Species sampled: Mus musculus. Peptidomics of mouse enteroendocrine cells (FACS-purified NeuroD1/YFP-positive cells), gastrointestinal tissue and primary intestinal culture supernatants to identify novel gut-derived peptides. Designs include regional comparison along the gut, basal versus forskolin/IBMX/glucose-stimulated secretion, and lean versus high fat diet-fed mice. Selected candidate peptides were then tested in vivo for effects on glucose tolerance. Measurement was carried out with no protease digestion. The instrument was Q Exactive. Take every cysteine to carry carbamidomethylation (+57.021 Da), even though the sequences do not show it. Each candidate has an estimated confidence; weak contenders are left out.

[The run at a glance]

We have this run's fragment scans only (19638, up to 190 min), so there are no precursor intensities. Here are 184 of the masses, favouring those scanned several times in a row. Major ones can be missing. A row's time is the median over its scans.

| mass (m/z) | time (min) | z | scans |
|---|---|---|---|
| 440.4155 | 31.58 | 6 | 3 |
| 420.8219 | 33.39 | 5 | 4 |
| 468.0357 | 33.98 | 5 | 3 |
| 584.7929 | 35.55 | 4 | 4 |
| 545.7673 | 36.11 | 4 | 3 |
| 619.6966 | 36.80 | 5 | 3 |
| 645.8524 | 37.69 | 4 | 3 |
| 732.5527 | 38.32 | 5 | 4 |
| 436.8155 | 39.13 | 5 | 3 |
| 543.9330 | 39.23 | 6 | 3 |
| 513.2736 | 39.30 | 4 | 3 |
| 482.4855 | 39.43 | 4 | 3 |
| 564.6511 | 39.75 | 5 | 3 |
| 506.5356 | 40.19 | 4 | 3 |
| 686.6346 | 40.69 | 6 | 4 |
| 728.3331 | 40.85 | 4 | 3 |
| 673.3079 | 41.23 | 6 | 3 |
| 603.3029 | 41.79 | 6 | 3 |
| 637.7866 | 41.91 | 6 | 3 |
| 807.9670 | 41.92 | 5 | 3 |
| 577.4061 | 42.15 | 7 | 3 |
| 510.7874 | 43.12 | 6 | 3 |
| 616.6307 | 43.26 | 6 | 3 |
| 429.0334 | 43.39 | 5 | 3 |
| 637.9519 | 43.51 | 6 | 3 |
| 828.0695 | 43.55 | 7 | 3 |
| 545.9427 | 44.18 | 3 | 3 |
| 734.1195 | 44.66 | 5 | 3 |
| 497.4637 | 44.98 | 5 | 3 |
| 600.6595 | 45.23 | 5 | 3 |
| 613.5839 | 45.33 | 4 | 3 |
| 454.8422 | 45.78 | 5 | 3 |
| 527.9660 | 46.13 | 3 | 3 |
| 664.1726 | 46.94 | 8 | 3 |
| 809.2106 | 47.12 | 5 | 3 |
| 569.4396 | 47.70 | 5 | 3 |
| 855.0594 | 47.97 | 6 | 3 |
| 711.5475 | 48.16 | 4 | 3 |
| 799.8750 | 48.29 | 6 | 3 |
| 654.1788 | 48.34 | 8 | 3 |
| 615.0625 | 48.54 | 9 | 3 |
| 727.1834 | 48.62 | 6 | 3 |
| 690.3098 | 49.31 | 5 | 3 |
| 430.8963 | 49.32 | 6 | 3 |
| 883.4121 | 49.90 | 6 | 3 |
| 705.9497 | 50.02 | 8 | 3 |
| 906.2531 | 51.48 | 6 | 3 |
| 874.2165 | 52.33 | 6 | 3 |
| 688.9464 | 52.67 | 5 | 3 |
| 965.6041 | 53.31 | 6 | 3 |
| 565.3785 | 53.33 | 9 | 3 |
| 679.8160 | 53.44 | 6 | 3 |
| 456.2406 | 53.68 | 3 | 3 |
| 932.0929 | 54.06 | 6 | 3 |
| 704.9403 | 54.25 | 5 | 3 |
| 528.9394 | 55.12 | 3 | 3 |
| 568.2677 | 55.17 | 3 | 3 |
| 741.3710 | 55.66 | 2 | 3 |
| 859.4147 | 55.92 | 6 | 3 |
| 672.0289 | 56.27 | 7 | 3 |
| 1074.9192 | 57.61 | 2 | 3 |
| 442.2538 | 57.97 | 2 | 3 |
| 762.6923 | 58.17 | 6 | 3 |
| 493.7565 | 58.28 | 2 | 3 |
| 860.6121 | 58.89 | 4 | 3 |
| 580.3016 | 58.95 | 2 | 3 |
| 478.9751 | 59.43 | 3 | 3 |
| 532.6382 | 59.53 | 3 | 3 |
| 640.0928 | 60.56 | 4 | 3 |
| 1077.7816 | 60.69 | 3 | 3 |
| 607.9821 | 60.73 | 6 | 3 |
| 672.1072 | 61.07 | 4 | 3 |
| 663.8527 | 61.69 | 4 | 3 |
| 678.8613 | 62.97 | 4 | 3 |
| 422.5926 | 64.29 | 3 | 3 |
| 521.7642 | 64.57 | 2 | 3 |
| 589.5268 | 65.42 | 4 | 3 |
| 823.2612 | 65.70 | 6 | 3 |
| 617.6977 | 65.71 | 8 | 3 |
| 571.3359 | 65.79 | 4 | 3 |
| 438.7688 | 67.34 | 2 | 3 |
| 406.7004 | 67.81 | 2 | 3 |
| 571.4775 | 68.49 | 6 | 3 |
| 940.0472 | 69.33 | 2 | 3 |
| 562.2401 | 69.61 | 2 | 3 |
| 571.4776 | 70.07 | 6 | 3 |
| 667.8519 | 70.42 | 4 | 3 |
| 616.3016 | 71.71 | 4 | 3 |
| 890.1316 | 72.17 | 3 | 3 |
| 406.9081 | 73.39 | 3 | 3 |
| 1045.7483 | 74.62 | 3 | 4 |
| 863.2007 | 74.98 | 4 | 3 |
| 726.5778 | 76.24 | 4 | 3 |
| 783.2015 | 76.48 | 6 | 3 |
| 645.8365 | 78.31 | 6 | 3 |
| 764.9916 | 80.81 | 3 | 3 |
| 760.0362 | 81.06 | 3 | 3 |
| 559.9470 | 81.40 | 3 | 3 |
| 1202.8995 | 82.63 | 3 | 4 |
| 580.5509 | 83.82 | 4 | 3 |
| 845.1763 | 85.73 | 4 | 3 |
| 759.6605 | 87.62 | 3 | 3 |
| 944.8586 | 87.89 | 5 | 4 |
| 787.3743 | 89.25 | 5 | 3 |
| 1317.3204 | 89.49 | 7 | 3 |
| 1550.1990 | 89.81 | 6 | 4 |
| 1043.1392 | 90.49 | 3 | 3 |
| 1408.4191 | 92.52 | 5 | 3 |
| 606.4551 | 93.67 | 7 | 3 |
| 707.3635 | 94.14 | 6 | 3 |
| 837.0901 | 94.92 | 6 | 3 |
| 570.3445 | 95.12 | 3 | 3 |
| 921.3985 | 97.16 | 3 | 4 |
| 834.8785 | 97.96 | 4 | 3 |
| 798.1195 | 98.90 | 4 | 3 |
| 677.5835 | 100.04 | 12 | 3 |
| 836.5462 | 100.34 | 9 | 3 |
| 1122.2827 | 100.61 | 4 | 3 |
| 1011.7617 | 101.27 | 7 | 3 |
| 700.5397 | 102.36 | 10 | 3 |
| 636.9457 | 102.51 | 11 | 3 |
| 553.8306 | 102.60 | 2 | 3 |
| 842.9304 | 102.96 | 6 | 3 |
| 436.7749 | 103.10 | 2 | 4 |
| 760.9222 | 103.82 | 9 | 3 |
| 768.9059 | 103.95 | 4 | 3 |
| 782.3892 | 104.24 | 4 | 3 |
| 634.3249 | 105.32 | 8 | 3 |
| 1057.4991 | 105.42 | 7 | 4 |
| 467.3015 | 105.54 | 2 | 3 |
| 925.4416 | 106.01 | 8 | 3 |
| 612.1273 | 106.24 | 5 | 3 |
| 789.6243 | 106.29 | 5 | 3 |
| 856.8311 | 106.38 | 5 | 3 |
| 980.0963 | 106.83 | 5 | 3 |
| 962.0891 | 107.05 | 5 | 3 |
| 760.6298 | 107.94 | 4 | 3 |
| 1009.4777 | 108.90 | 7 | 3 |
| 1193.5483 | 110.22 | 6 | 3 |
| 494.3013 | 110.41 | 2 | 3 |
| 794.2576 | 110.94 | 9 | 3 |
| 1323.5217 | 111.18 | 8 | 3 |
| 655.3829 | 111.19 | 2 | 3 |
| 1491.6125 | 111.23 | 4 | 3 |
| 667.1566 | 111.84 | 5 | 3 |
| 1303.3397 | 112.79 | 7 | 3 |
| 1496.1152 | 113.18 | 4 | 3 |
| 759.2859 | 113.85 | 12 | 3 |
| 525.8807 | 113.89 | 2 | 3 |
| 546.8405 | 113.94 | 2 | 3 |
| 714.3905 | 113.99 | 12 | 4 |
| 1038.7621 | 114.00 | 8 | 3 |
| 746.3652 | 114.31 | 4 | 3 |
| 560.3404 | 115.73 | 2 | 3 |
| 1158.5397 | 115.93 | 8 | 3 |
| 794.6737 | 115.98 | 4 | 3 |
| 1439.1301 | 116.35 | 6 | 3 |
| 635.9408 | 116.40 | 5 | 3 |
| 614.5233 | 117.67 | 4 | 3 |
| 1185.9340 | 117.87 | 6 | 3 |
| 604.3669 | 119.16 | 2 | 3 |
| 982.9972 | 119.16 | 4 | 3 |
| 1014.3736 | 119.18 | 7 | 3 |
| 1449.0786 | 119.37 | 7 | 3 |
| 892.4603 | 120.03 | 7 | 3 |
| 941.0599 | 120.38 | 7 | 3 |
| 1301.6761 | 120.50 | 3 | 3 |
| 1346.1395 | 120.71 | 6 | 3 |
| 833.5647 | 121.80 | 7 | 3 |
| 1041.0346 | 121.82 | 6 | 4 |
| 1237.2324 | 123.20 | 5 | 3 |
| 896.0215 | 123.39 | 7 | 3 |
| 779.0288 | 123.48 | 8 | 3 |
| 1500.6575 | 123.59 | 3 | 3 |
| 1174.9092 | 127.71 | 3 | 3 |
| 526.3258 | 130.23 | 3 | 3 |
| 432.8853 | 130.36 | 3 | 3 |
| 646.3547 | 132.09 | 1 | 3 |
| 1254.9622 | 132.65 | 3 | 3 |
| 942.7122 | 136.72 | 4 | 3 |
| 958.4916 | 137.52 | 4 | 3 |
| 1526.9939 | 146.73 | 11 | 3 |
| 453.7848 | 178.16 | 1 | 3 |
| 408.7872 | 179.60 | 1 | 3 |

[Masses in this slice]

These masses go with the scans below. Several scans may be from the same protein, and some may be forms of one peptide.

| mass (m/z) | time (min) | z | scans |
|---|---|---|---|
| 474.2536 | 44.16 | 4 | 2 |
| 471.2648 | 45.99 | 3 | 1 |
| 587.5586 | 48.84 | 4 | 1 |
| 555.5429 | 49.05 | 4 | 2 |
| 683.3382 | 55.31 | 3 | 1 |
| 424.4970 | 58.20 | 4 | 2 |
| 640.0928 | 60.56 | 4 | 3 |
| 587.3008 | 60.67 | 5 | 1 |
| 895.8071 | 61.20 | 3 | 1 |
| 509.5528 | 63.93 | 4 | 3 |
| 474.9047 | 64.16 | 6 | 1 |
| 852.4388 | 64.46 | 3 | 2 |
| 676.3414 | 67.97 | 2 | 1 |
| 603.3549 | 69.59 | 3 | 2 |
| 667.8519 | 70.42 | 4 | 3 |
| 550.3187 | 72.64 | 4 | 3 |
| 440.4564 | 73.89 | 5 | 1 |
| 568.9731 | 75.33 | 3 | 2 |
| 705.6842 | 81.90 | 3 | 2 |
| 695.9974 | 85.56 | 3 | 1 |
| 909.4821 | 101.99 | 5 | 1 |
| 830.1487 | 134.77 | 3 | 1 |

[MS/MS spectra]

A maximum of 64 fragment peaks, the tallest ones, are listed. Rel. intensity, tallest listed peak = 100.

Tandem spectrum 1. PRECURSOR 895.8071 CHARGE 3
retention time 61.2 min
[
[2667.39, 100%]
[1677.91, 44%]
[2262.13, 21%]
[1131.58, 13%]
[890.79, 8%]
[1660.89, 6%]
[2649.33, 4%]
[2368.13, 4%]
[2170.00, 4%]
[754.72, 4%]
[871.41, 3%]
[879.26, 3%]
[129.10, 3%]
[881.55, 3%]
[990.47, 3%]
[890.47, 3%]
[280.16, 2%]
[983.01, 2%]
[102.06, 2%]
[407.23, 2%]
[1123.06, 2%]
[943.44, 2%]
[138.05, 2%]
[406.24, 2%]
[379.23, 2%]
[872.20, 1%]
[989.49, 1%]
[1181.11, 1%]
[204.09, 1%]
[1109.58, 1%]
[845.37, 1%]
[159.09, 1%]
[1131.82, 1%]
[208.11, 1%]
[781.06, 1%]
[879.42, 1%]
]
Best match: QPVVPAEATDPVEQRAQEAPRRQL (confidence 60%)
Source protein: Cholecystokinin (Cck, P09240), if the peptide is right
Assignments:
102.06	E immonium
208.11	b(2)-H2O
406.24	b(4)-H2O
407.23	b(4)-NH3
983.01	y(17)++
990.47	b(10)-H2O
1123.06	y(20)-NH3++
1131.58	y(20)++
1181.11	y(21)++
1660.89	y(14)-NH3
1677.91	y(14)
2262.13	y(20)

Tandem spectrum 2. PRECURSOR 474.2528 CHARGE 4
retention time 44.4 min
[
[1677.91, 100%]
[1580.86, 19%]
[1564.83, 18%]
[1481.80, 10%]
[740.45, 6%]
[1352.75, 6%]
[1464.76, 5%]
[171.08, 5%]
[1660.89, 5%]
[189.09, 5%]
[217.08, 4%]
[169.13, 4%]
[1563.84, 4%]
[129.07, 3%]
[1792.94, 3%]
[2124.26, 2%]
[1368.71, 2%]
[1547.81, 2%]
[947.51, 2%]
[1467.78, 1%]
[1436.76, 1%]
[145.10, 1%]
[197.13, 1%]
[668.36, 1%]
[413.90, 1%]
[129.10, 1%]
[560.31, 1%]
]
Best match: TDPVEQRAQEAPRRQL (confidence 90%)
Source protein: Cholecystokinin (Cck, P09240)
Assignments:
169.13	internal PV-CO
189.09	a(2)
197.13	internal PV
217.08	b(2)
668.36	y(11)-NH3++
740.45	y(6)
1352.75	y(11)
1464.76	y(12)-NH3
1481.80	y(12)
1563.84	y(13)-NH3
1580.86	y(13)
1660.89	y(14)-NH3
1677.91	y(14)
1792.94	y(15)

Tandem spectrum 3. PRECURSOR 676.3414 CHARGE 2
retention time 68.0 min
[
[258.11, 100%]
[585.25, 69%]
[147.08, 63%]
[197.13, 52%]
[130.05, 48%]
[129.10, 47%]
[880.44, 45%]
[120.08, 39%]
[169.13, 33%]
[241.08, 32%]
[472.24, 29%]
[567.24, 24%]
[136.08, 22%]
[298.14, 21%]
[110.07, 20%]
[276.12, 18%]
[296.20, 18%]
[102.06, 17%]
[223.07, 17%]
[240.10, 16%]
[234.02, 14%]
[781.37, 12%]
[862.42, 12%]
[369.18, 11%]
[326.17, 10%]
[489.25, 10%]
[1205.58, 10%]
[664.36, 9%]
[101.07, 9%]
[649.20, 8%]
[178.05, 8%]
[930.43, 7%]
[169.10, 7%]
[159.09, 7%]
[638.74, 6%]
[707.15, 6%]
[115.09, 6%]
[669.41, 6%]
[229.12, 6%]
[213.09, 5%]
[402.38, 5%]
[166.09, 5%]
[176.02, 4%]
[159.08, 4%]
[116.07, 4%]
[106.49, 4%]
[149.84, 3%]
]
Best match: PVVPAEATDPVEQ (confidence 99%)
Source protein: Cholecystokinin (Cck, P09240)
Assignments:
101.07	Q immonium
102.06	E immonium
130.05	y(1)-NH3
147.08	y(1)
169.10	internal PA
169.13	a(2)
197.13	b(2)
213.09	internal DP
229.12	internal VE
258.11	y(2)-H2O
276.12	y(2)
296.20	b(3)
298.14	internal PAE
326.17	internal PVE
369.18	internal PAEA
472.24	y(4)
585.25	internal PAEATD
664.36	b(7)
862.42	b(9)-H2O
880.44	b(9)

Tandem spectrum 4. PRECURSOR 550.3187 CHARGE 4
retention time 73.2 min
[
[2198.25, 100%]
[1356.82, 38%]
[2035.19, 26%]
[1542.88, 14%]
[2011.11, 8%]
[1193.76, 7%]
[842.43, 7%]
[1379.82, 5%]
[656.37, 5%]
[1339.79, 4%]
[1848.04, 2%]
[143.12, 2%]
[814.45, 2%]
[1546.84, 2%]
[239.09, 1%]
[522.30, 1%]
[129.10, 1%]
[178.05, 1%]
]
Best match: AVLRTDGEPRARLGALLARY (confidence 60%)
Source protein: Cholecystokinin (Cck, P09240), if the peptide is right
Assignments:
143.12	a(2)
522.30	y(4)
656.37	b(6)
814.45	a(8)
842.43	b(8)
1339.79	y(12)-NH3
1356.82	y(12)
1542.88	y(14)
1546.84	b(15)-NH3
2011.11	y(18)-NH3
2198.25	prec

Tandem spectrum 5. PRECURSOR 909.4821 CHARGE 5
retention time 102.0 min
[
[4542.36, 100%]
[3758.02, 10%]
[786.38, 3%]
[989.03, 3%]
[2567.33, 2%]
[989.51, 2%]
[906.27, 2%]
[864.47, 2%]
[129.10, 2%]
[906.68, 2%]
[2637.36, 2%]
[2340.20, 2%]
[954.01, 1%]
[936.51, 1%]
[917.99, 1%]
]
Best match: unidentified

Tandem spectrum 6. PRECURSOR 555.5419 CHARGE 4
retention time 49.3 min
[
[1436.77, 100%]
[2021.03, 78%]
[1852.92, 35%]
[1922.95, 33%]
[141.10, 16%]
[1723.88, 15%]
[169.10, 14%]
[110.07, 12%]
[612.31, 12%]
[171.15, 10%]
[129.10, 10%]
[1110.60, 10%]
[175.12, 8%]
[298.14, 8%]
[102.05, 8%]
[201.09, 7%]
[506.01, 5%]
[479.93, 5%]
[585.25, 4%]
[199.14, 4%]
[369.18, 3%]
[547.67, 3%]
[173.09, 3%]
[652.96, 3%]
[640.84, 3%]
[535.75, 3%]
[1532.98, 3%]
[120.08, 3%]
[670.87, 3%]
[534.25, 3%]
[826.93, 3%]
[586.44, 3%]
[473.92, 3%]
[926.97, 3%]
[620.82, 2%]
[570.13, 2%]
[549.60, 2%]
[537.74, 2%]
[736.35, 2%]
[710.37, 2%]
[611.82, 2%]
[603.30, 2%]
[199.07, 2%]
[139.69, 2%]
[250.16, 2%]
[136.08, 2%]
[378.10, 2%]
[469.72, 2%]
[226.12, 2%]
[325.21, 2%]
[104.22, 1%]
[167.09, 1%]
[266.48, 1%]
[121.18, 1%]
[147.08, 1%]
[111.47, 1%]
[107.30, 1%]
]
Best match: VVPAEATDPVEQRAQEAPRR (confidence 90%)
Source protein: Cholecystokinin (Cck, P09240)
Assignments:
102.05	E immonium
141.10	internal PA-CO
169.10	internal PA
171.15	a(2)
173.09	internal AT
175.12	y(1)
199.14	b(2)
201.09	internal AE
250.16	y(4)++
298.14	internal PAE
369.18	internal PAEA
506.01	y(18)++++
585.25	internal PAEATD
611.82	y(10)-H2O++
612.31	y(10)-NH3++
710.37	y(12)-NH3++
826.93	y(14)++
926.97	y(16)++
1436.77	y(12)
1723.88	y(15)
1852.92	y(16)
2021.03	y(18)

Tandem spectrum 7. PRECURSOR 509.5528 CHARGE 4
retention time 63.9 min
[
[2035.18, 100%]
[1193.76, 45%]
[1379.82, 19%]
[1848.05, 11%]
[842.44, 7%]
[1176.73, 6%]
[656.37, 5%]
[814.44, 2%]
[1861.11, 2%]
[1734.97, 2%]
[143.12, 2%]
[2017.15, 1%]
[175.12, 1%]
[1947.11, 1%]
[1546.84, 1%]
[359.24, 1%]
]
Best match: AVLRTDGEPRARLGALLAR (confidence 60%)
Source protein: Cholecystokinin (Cck, P09240), if the peptide is right
Assignments:
143.12	a(2)
175.12	y(1)
359.24	y(3)
656.37	b(6)
814.44	a(8)
842.44	b(8)
1176.73	y(11)-NH3
1193.76	y(11)
1379.82	y(13)
1546.84	b(15)-NH3
1734.97	y(16)-NH3
1848.05	y(17)-NH3
1947.11	y(18)-NH3
2035.18	prec

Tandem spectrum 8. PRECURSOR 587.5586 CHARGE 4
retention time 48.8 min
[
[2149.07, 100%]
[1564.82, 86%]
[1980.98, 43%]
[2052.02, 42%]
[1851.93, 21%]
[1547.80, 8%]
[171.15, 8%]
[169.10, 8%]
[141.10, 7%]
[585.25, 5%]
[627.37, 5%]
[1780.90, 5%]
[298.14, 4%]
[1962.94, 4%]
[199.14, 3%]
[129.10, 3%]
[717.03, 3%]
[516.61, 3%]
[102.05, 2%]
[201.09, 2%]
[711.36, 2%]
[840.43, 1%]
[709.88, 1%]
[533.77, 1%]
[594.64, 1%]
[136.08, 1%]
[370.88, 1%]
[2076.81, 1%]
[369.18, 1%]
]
Relative to scan 6, the neutral mass is about 128.07 Da heavier. Shared peaks include scan 6's b(2). Moved by the same mass: scan 6's y(12) to 1564.82 (y(13) here), y(15) to 1851.93 (y(16) here), y(16) to 1980.98 (y(17) here), y(18) to 2149.07 (y(19) here).
Best match: VVPAEATDPVEQRAQEAPRRQ (confidence 90%)
Source protein: Cholecystokinin (Cck, P09240)
Assignments:
102.05	E immonium
141.10	internal PA-CO
169.10	internal PA
171.15	a(2)
199.14	b(2)
201.09	internal AE
298.14	internal PAE
369.18	internal PAEA
585.25	internal PAEATD
627.37	y(5)
717.03	y(19)+++
840.43	y(14)++
1547.80	y(13)-NH3
1564.82	y(13)
1780.90	y(15)
1851.93	y(16)
1980.98	y(17)
2052.02	y(18)
2149.07	y(19)

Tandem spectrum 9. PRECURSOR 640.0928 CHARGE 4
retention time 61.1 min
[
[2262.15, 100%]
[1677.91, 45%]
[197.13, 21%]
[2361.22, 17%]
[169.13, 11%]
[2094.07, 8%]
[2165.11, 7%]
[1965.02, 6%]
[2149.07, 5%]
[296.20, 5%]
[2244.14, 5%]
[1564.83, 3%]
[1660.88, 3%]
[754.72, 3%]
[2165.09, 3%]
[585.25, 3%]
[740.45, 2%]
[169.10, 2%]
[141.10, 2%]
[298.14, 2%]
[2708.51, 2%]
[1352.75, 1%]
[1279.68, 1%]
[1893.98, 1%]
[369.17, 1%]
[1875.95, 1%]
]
Relative to scan 2, the neutral mass is about 663.36 Da heavier. The peaks in common include scan 2's y(6), y(11) and y(14).
Best match: PVVPAEATDPVEQRAQEAPRRQL (confidence 90%)
Source protein: Cholecystokinin (Cck, P09240)
Assignments:
141.10	internal PA-CO
169.10	internal PA
169.13	a(2)
197.13	b(2)
296.20	b(3)
298.14	internal PAE
369.17	internal PAEA
585.25	internal PAEATD
740.45	y(6)
754.72	y(20)+++
1352.75	y(11)
1660.88	y(14)-NH3
1677.91	y(14)
1893.98	y(16)
1965.02	y(17)
2094.07	y(18)
2165.11	y(19)
2244.14	y(20)-H2O
2262.15	y(20)
2361.22	y(21)

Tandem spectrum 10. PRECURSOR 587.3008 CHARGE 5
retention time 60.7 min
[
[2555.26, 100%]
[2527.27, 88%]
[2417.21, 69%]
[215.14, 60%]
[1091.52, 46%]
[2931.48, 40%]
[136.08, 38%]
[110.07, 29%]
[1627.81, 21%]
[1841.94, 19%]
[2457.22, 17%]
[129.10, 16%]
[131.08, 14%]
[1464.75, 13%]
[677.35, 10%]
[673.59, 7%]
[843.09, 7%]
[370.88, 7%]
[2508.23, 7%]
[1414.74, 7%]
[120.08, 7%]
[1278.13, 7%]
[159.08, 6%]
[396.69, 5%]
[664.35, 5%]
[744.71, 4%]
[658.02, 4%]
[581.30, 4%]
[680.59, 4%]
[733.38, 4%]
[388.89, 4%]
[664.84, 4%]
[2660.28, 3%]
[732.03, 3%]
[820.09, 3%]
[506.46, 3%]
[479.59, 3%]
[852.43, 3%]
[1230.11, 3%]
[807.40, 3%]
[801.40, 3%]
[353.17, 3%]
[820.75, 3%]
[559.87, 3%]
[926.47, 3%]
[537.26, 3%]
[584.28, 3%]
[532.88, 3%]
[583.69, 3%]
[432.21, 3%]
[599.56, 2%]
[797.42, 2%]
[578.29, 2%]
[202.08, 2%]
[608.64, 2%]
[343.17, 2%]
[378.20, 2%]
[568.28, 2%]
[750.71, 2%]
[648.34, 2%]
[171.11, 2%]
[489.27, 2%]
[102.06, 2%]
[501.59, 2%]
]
Best match: no reliable match

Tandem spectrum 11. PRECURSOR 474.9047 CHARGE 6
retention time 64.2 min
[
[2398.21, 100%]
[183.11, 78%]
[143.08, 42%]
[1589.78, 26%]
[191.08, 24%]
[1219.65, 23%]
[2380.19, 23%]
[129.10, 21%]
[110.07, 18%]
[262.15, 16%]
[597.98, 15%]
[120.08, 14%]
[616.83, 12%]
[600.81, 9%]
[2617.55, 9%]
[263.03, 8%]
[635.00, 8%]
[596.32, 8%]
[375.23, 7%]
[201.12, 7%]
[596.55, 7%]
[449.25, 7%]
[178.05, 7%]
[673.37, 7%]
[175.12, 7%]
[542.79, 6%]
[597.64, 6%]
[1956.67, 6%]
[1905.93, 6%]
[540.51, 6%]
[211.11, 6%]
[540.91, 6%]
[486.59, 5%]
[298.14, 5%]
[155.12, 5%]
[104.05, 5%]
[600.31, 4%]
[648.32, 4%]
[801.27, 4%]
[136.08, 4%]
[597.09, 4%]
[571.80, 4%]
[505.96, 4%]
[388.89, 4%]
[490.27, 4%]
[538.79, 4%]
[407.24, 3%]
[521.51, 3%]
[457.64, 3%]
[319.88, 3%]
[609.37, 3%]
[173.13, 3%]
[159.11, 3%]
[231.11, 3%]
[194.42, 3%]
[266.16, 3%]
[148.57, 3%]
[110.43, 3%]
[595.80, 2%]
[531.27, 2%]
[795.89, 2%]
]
Best match: EVSMDDHKLSLDELHRKYGTDLSR (confidence 90%)
Source protein: Sodium/potassium-transporting ATPase subunit alpha-1 (Atp1a1, Q8VDN2)
Assignments:
104.05	M immonium
110.07	H immonium
136.08	Y immonium
175.12	y(1)
201.12	a(2)
211.11	b(2)-H2O
262.15	y(2)
266.16	internal HK
298.14	b(3)-H2O
375.23	y(3)
449.25	y(11)+++
490.27	y(4)
616.83	y(10)++
635.00	y(16)+++
648.32	y(6)
673.37	y(11)++
1589.78	y(13)
1905.93	b(16)
2380.19	y(20)-H2O
2398.21	y(20)

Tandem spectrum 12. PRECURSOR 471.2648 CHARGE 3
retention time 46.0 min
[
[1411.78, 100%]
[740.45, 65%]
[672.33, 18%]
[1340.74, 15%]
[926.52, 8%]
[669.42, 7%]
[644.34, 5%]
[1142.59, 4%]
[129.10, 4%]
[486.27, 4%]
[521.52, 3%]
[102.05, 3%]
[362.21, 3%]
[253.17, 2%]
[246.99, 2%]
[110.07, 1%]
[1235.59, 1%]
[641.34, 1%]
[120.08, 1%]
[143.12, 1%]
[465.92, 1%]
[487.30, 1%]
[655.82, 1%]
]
Best match: LRTDGEPRARLGA (confidence 90%)
Source protein: Cholecystokinin (Cck, P09240)
Assignments:
102.05	E immonium
253.17	b(2)-NH3
362.21	y(7)-NH3++
486.27	b(4)
487.30	y(5)
641.34	y(12)-NH3++
644.34	a(6)
672.33	b(6)
740.45	y(7)
926.52	y(9)
1142.59	y(11)
1411.78	prec

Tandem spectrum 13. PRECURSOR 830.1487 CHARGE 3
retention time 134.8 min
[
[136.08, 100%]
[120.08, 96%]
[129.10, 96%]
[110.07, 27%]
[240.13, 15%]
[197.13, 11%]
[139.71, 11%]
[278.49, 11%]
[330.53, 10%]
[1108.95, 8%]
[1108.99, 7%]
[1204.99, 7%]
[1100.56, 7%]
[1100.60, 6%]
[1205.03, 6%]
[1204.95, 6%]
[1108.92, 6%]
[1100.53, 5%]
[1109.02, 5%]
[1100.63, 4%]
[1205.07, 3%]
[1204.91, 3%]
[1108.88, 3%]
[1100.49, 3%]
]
Best match: no reliable match

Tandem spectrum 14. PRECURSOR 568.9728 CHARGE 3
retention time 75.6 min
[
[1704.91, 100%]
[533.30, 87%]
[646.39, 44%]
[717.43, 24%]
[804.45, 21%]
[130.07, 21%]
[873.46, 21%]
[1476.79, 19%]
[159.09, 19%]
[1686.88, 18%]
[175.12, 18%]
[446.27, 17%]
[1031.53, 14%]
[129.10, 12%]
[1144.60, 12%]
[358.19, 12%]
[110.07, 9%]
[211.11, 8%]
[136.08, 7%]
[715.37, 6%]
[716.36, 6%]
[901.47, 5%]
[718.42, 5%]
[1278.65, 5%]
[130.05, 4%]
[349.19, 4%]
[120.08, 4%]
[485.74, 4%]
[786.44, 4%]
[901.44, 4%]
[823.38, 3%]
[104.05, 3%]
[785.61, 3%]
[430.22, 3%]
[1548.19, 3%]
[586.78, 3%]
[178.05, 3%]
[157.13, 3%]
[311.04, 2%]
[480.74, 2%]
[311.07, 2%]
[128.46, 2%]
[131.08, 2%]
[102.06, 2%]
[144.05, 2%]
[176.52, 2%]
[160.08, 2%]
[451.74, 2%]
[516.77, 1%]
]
Best match: (ac)-SVSRKDWSALSSLAR (confidence 99%)
Source protein: Ladinin-1 (Lad1, P57016)
Assignments:
102.06	a(1)
130.05	b(1)
159.09	W immonium
175.12	y(1)
211.11	b(2)-H2O
349.19	b(6)-H2O++
358.19	b(6)++
446.27	y(4)
485.74	b(8)-H2O++
533.30	y(5)
646.39	y(6)
715.37	b(6)
717.43	y(7)
718.42	y(7) iso1
786.44	y(8)-H2O
804.45	y(8)
873.46	a(7)
901.44	b(7)
1476.79	y(13)
1704.91	prec

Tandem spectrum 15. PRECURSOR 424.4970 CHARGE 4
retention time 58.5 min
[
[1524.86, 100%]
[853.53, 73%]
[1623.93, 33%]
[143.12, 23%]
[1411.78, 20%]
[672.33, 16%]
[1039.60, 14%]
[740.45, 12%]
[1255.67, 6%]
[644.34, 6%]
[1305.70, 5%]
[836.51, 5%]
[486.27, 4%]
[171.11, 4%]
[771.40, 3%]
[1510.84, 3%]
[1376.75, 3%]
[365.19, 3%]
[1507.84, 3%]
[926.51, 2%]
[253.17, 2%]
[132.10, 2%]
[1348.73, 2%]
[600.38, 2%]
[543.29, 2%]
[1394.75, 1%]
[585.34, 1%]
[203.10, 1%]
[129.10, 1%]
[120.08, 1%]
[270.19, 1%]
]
Best match: AVLRTDGEPRARLGAL (confidence 99%)
Source protein: Cholecystokinin (Cck, P09240)
Assignments:
132.10	y(1)
143.12	a(2)
171.11	b(2)
270.19	internal LR
486.27	internal LRTD
600.38	y(6)
836.51	y(8)-NH3
853.53	y(8)
1039.60	y(10)
1255.67	y(12)
1305.70	b(12)-NH3
1394.75	y(13)-NH3
1411.78	y(13)
1507.84	y(14)-NH3
1524.86	y(14)
1623.93	y(15)

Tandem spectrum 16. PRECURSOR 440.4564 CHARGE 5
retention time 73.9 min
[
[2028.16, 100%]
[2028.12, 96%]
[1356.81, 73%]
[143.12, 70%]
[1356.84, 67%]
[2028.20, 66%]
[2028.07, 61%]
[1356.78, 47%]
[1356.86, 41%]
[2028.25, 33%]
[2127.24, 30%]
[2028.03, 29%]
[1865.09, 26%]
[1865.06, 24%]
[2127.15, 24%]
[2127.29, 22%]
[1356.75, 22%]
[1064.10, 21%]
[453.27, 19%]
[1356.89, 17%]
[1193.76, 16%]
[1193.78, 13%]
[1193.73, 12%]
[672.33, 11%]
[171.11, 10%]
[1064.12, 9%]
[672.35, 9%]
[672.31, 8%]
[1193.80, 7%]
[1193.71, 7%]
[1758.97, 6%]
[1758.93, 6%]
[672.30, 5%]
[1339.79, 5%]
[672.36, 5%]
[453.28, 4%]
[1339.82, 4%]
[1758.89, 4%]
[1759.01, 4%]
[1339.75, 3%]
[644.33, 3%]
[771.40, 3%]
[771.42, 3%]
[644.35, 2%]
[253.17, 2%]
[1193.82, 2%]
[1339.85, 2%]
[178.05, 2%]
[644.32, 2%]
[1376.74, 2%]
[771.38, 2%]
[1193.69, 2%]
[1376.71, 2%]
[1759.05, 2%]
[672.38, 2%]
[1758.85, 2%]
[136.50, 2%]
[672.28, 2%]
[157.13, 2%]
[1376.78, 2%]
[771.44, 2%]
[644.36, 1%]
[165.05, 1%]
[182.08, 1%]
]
Against scan 15, the neutral mass is about 503.29 Da heavier. Recurring here: scan 15's b(2). Shifted by that mass: that scan's y(8) to 1356.81 (y(12) here), y(12) to 1758.97 (y(16) here), y(14) to 2028.16 (y(18) here), y(15) to 2127.24 (y(19) here).
Best match: AVLRTDGEPRARLGALLARY (confidence 90%)
Source protein: Cholecystokinin (Cck, P09240)
Assignments:
143.12	a(2)
171.11	b(2)
182.08	y(1)
1064.10	y(19)++
1339.79	y(12)-NH3
1356.81	y(12)
1758.97	y(16)
2028.16	y(18)
2127.24	y(19)

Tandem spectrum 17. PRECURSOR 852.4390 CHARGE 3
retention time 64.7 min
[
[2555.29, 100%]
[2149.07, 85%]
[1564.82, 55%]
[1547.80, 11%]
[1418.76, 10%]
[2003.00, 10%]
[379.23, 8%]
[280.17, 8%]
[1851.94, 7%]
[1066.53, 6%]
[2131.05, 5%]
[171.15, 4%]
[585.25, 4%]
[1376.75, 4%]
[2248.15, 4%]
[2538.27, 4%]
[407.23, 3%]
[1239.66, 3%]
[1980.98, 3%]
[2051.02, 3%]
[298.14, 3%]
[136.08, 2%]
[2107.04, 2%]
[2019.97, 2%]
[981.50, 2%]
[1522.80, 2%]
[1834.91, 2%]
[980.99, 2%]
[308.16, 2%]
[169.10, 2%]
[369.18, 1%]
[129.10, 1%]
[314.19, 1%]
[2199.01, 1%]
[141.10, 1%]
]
Relative to scan 8, this peptide measures about 208.09 Da heavier. Shared peaks include scan 8's y(13), y(16), y(17) and y(19). Moved by the same mass: that scan's b(2) to 407.23 (b(4) here).
Best match: (pyro)-QPVVPAEATDPVEQRAQEAPRRQ (confidence 90%)
Source protein: Cholecystokinin (Cck, P09240)
Assignments:
141.10	internal PA-CO
169.10	internal PA
280.17	a(3)
298.14	internal PAE
308.16	b(3)
314.19	y(5)++
369.18	internal PAEA
379.23	a(4)
407.23	b(4)
585.25	internal PAEATD
1066.53	y(19)-NH3++
1239.66	y(10)
1547.80	y(13)-NH3
1564.82	y(13)
1834.91	y(16)-NH3
1851.94	y(16)
1980.98	y(17)
2131.05	y(19)-H2O
2149.07	y(19)
2248.15	y(20)
2555.29	prec

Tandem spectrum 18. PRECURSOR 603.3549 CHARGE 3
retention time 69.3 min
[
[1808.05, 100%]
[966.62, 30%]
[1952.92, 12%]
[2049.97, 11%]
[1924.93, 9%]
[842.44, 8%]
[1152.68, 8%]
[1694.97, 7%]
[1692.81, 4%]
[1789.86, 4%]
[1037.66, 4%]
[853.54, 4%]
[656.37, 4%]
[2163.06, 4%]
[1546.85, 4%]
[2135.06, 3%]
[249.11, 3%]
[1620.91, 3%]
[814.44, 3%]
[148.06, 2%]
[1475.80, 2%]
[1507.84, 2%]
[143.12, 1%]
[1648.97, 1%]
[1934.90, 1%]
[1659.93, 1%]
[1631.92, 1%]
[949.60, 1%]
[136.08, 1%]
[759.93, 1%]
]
Best match: AVLRTDGEPRARLGALL (confidence 60%)
Source protein: Cholecystokinin (Cck, P09240), if the peptide is right
Assignments:
143.12	a(2)
656.37	b(6)
814.44	a(8)
842.44	b(8)
949.60	y(9)-NH3
966.62	y(9)
1152.68	y(11)
1475.80	b(14)-NH3
1507.84	y(14)-NH3
1546.85	b(15)-NH3
1620.91	y(15)-NH3
1659.93	b(16)-NH3
1808.05	prec

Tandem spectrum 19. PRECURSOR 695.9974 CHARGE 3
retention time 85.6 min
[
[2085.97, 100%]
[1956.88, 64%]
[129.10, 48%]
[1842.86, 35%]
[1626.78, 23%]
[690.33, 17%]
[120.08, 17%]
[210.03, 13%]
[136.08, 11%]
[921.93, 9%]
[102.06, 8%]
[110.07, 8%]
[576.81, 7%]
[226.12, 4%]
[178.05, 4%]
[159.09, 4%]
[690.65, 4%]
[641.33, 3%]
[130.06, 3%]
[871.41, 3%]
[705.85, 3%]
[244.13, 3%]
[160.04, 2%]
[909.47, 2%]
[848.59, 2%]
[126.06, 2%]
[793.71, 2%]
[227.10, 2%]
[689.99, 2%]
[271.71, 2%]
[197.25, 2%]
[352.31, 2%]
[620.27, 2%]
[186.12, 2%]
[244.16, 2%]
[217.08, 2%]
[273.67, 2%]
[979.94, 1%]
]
Best match: KDTDSEEEIREAFRVFD (confidence 90%)
Source protein: Calmodulin-1 (Calm1, P0DP26) (or a close relative)
Assignments:
102.06	E immonium
120.08	F immonium
226.12	b(2)-H2O
227.10	b(2)-NH3
244.13	b(2)
576.81	y(9)++
641.33	y(10)++
689.99	prec-H2O+++
690.33	prec-NH3+++
690.65	prec-NH3+++ iso1
705.85	y(11)++
871.41	y(14)++
921.93	y(15)++
1626.78	y(13)
1842.86	y(15)
2085.97	prec

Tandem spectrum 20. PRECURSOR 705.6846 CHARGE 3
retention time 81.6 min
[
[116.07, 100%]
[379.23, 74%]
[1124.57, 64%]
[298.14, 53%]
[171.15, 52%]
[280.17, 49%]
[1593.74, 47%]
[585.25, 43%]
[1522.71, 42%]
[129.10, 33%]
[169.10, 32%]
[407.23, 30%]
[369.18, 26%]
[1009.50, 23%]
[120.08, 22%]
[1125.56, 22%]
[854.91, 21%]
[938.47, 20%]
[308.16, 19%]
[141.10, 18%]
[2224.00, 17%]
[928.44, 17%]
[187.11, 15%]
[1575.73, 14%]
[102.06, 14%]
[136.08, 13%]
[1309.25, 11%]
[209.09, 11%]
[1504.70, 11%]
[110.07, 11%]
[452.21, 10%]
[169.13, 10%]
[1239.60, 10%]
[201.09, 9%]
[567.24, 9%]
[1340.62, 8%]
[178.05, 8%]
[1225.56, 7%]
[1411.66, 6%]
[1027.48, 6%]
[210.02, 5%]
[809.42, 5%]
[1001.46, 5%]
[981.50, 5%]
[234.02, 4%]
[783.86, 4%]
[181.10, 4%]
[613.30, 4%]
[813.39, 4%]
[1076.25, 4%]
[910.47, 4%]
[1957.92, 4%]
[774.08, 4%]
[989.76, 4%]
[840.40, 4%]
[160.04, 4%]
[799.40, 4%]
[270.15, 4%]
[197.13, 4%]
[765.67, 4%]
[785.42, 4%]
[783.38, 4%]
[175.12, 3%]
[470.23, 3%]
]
Compared with scan 17, the neutral mass is about 440.26 Da lighter. Recurring here: scan 17's b(3) and b(4). Moved by the same mass: that scan's y(10) to 799.40 (y(7) here), y(13) to 1124.57 (y(10) here), y(16) to 1411.66 (y(13) here).
Best match: (pyro)-QPVVPAEATDPVEQRAQEAP (confidence 99%)
Source protein: Cholecystokinin (Cck, P09240)
Assignments:
102.06	E immonium
116.07	y(1)
169.10	y(2)-H2O
169.13	internal PV-CO
181.10	a(2)
187.11	y(2)
197.13	internal PV
201.09	internal AE
209.09	b(2)
280.17	a(3)
298.14	y(3)-H2O
308.16	b(3)
369.18	internal PAEA
379.23	a(4)
407.23	b(4)
585.25	internal PAEATD
799.40	y(7)
854.91	y(16)++
928.44	y(8)
1009.50	y(9)-H2O
1124.57	y(10)
1125.56	y(10) iso1
1239.60	y(11)
1340.62	y(12)
1411.66	y(13)
1522.71	y(14)-H2O
1593.74	y(15)-H2O

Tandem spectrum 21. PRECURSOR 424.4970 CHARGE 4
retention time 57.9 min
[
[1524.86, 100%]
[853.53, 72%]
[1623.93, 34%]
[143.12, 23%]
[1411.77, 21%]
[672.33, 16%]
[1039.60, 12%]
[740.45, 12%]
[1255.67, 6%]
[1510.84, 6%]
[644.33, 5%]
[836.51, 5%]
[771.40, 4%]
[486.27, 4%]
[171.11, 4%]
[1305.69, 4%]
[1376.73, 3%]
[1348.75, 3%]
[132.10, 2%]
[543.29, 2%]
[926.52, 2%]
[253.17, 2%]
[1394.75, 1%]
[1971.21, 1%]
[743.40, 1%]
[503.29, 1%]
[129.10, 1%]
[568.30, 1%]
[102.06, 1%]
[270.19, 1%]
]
The same precursor as scan 15. The peaks in common include scan 15's b(2), y(1), y(8), y(10), y(12), y(13), y(14) and y(15).
Best match: AVLRTDGEPRARLGAL (confidence 90%)
Source protein: Cholecystokinin (Cck, P09240)
Assignments:
102.06	E immonium
132.10	y(1)
143.12	a(2)
171.11	b(2)
270.19	internal LR
486.27	internal LRTD
836.51	y(8)-NH3
853.53	y(8)
1039.60	y(10)
1255.67	y(12)
1305.69	b(12)-NH3
1394.75	y(13)-NH3
1411.77	y(13)
1524.86	y(14)
1623.93	y(15)

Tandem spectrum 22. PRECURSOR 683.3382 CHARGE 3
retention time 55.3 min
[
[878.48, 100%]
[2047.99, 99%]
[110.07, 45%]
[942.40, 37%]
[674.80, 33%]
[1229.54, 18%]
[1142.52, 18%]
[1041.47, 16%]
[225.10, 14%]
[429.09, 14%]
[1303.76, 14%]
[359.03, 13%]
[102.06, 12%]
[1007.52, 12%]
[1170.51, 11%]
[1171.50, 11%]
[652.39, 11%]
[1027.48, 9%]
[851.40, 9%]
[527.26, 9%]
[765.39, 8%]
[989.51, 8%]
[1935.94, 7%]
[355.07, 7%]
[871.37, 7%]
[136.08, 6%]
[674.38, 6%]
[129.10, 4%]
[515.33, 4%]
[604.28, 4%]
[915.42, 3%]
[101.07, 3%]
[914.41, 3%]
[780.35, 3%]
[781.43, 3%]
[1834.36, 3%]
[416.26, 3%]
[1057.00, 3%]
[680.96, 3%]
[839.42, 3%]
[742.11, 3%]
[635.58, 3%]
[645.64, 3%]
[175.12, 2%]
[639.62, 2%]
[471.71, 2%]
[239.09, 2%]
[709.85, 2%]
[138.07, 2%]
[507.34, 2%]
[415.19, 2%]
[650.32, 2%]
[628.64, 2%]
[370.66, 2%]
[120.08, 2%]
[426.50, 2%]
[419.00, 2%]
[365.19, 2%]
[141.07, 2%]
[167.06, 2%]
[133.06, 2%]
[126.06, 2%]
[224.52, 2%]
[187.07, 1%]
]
Best match: (ac)-AQERPSCAVEPEHVQRL (confidence 99%)
Source protein: Cytidine deaminase (Cda, P56389)
Assignments:
101.07	Q immonium
102.06	E immonium
110.07	H immonium
365.19	internal HVQ
416.26	y(3)
471.71	b(8)++
515.33	y(4)
527.26	b(4)
652.39	y(5)
781.43	y(6)
839.42	y(14)++
871.37	b(7)
878.48	y(7)
914.41	a(8)
915.42	a(8) iso1
942.40	b(8)
989.51	y(8)-H2O
1007.52	y(8)
1041.47	b(9)
1142.52	a(10)
1170.51	b(10)
1171.50	b(10) iso1
2047.99	prec

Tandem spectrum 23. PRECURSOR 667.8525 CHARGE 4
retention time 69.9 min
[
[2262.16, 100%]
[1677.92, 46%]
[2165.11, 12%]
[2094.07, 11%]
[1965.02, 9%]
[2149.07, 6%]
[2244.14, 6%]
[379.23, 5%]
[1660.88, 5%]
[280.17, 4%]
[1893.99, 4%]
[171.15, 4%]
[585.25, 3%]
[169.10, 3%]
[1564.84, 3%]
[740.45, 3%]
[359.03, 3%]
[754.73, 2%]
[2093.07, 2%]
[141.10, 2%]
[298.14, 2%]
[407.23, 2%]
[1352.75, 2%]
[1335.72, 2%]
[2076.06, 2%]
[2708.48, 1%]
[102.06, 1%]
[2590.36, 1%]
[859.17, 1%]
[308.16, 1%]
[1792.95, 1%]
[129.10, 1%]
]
Relative to scan 17, this peptide measures about 113.09 Da heavier. Shared peaks include scan 17's b(3) and b(4). Moved by the same mass: that scan's y(10) to 1352.75 (y(11) here), y(13) to 1677.92 (y(14) here), y(16) to 1965.02 (y(17) here), y(17) to 2094.07 (y(18) here), y(19) to 2262.16 (y(20) here).
Best match: (pyro)-QPVVPAEATDPVEQRAQEAPRRQL (confidence 90%)
Source protein: Cholecystokinin (Cck, P09240)
Assignments:
102.06	E immonium
141.10	internal PA-CO
169.10	internal PA
280.17	a(3)
298.14	internal PAE
308.16	b(3)
379.23	a(4)
407.23	b(4)
585.25	internal PAEATD
740.45	y(6)
754.73	y(20)+++
1335.72	y(11)-NH3
1352.75	y(11)
1660.88	y(14)-NH3
1677.92	y(14)
1792.95	y(15)
1893.99	y(16)
1965.02	y(17)
2076.06	y(18)-H2O
2094.07	y(18)
2165.11	y(19)
2244.14	y(20)-H2O
2262.16	y(20)

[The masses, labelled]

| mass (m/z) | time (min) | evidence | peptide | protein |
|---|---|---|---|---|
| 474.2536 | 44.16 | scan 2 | TDPVEQRAQEAPRRQL | Cck |
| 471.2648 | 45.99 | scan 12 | LRTDGEPRARLGA | Cck |
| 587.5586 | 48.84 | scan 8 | VVPAEATDPVEQRAQEAPRRQ | Cck |
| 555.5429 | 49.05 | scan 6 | VVPAEATDPVEQRAQEAPRR | Cck |
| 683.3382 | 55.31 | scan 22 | (ac)-AQERPSCAVEPEHVQRL | Cda |
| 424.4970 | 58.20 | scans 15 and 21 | AVLRTDGEPRARLGAL | Cck |
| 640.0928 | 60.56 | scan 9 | PVVPAEATDPVEQRAQEAPRRQL | Cck |
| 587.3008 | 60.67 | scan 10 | unknown | - |
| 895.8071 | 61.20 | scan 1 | QPVVPAEATDPVEQRAQEAPRRQL (uncertain) | Cck, if the peptide is right |
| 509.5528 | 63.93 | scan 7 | AVLRTDGEPRARLGALLAR (uncertain) | Cck, if the peptide is right |
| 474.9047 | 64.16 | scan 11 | EVSMDDHKLSLDELHRKYGTDLSR | Atp1a1 |
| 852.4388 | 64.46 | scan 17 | (pyro)-QPVVPAEATDPVEQRAQEAPRRQ | Cck |
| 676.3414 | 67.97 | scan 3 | PVVPAEATDPVEQ | Cck |
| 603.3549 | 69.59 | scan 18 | AVLRTDGEPRARLGALL (uncertain) | Cck, if the peptide is right |
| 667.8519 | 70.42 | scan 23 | (pyro)-QPVVPAEATDPVEQRAQEAPRRQL | Cck |
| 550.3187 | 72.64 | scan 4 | AVLRTDGEPRARLGALLARY (uncertain) | Cck, if the peptide is right |
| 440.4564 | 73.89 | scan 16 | AVLRTDGEPRARLGALLARY | Cck |
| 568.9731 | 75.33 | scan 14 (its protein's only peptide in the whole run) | (ac)-SVSRKDWSALSSLAR | Lad1 (rests on one peptide) |
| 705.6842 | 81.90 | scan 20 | (pyro)-QPVVPAEATDPVEQRAQEAP | Cck |
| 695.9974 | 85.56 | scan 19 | KDTDSEEEIREAFRVFD | Calm1 (or a close relative) |
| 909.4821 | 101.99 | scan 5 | unknown | - |
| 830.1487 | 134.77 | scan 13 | unknown | - |

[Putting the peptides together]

- Scans 2, 3, 6, 8, 9, 12, 15, 16, 17, 20, 21 and 23: 11 peptides of Cholecystokinin (Cck, P09240). These scans cover residues 21-44 and 46-65 of its 115 residues. Scans 1, 4, 7 and 18 may belong here too.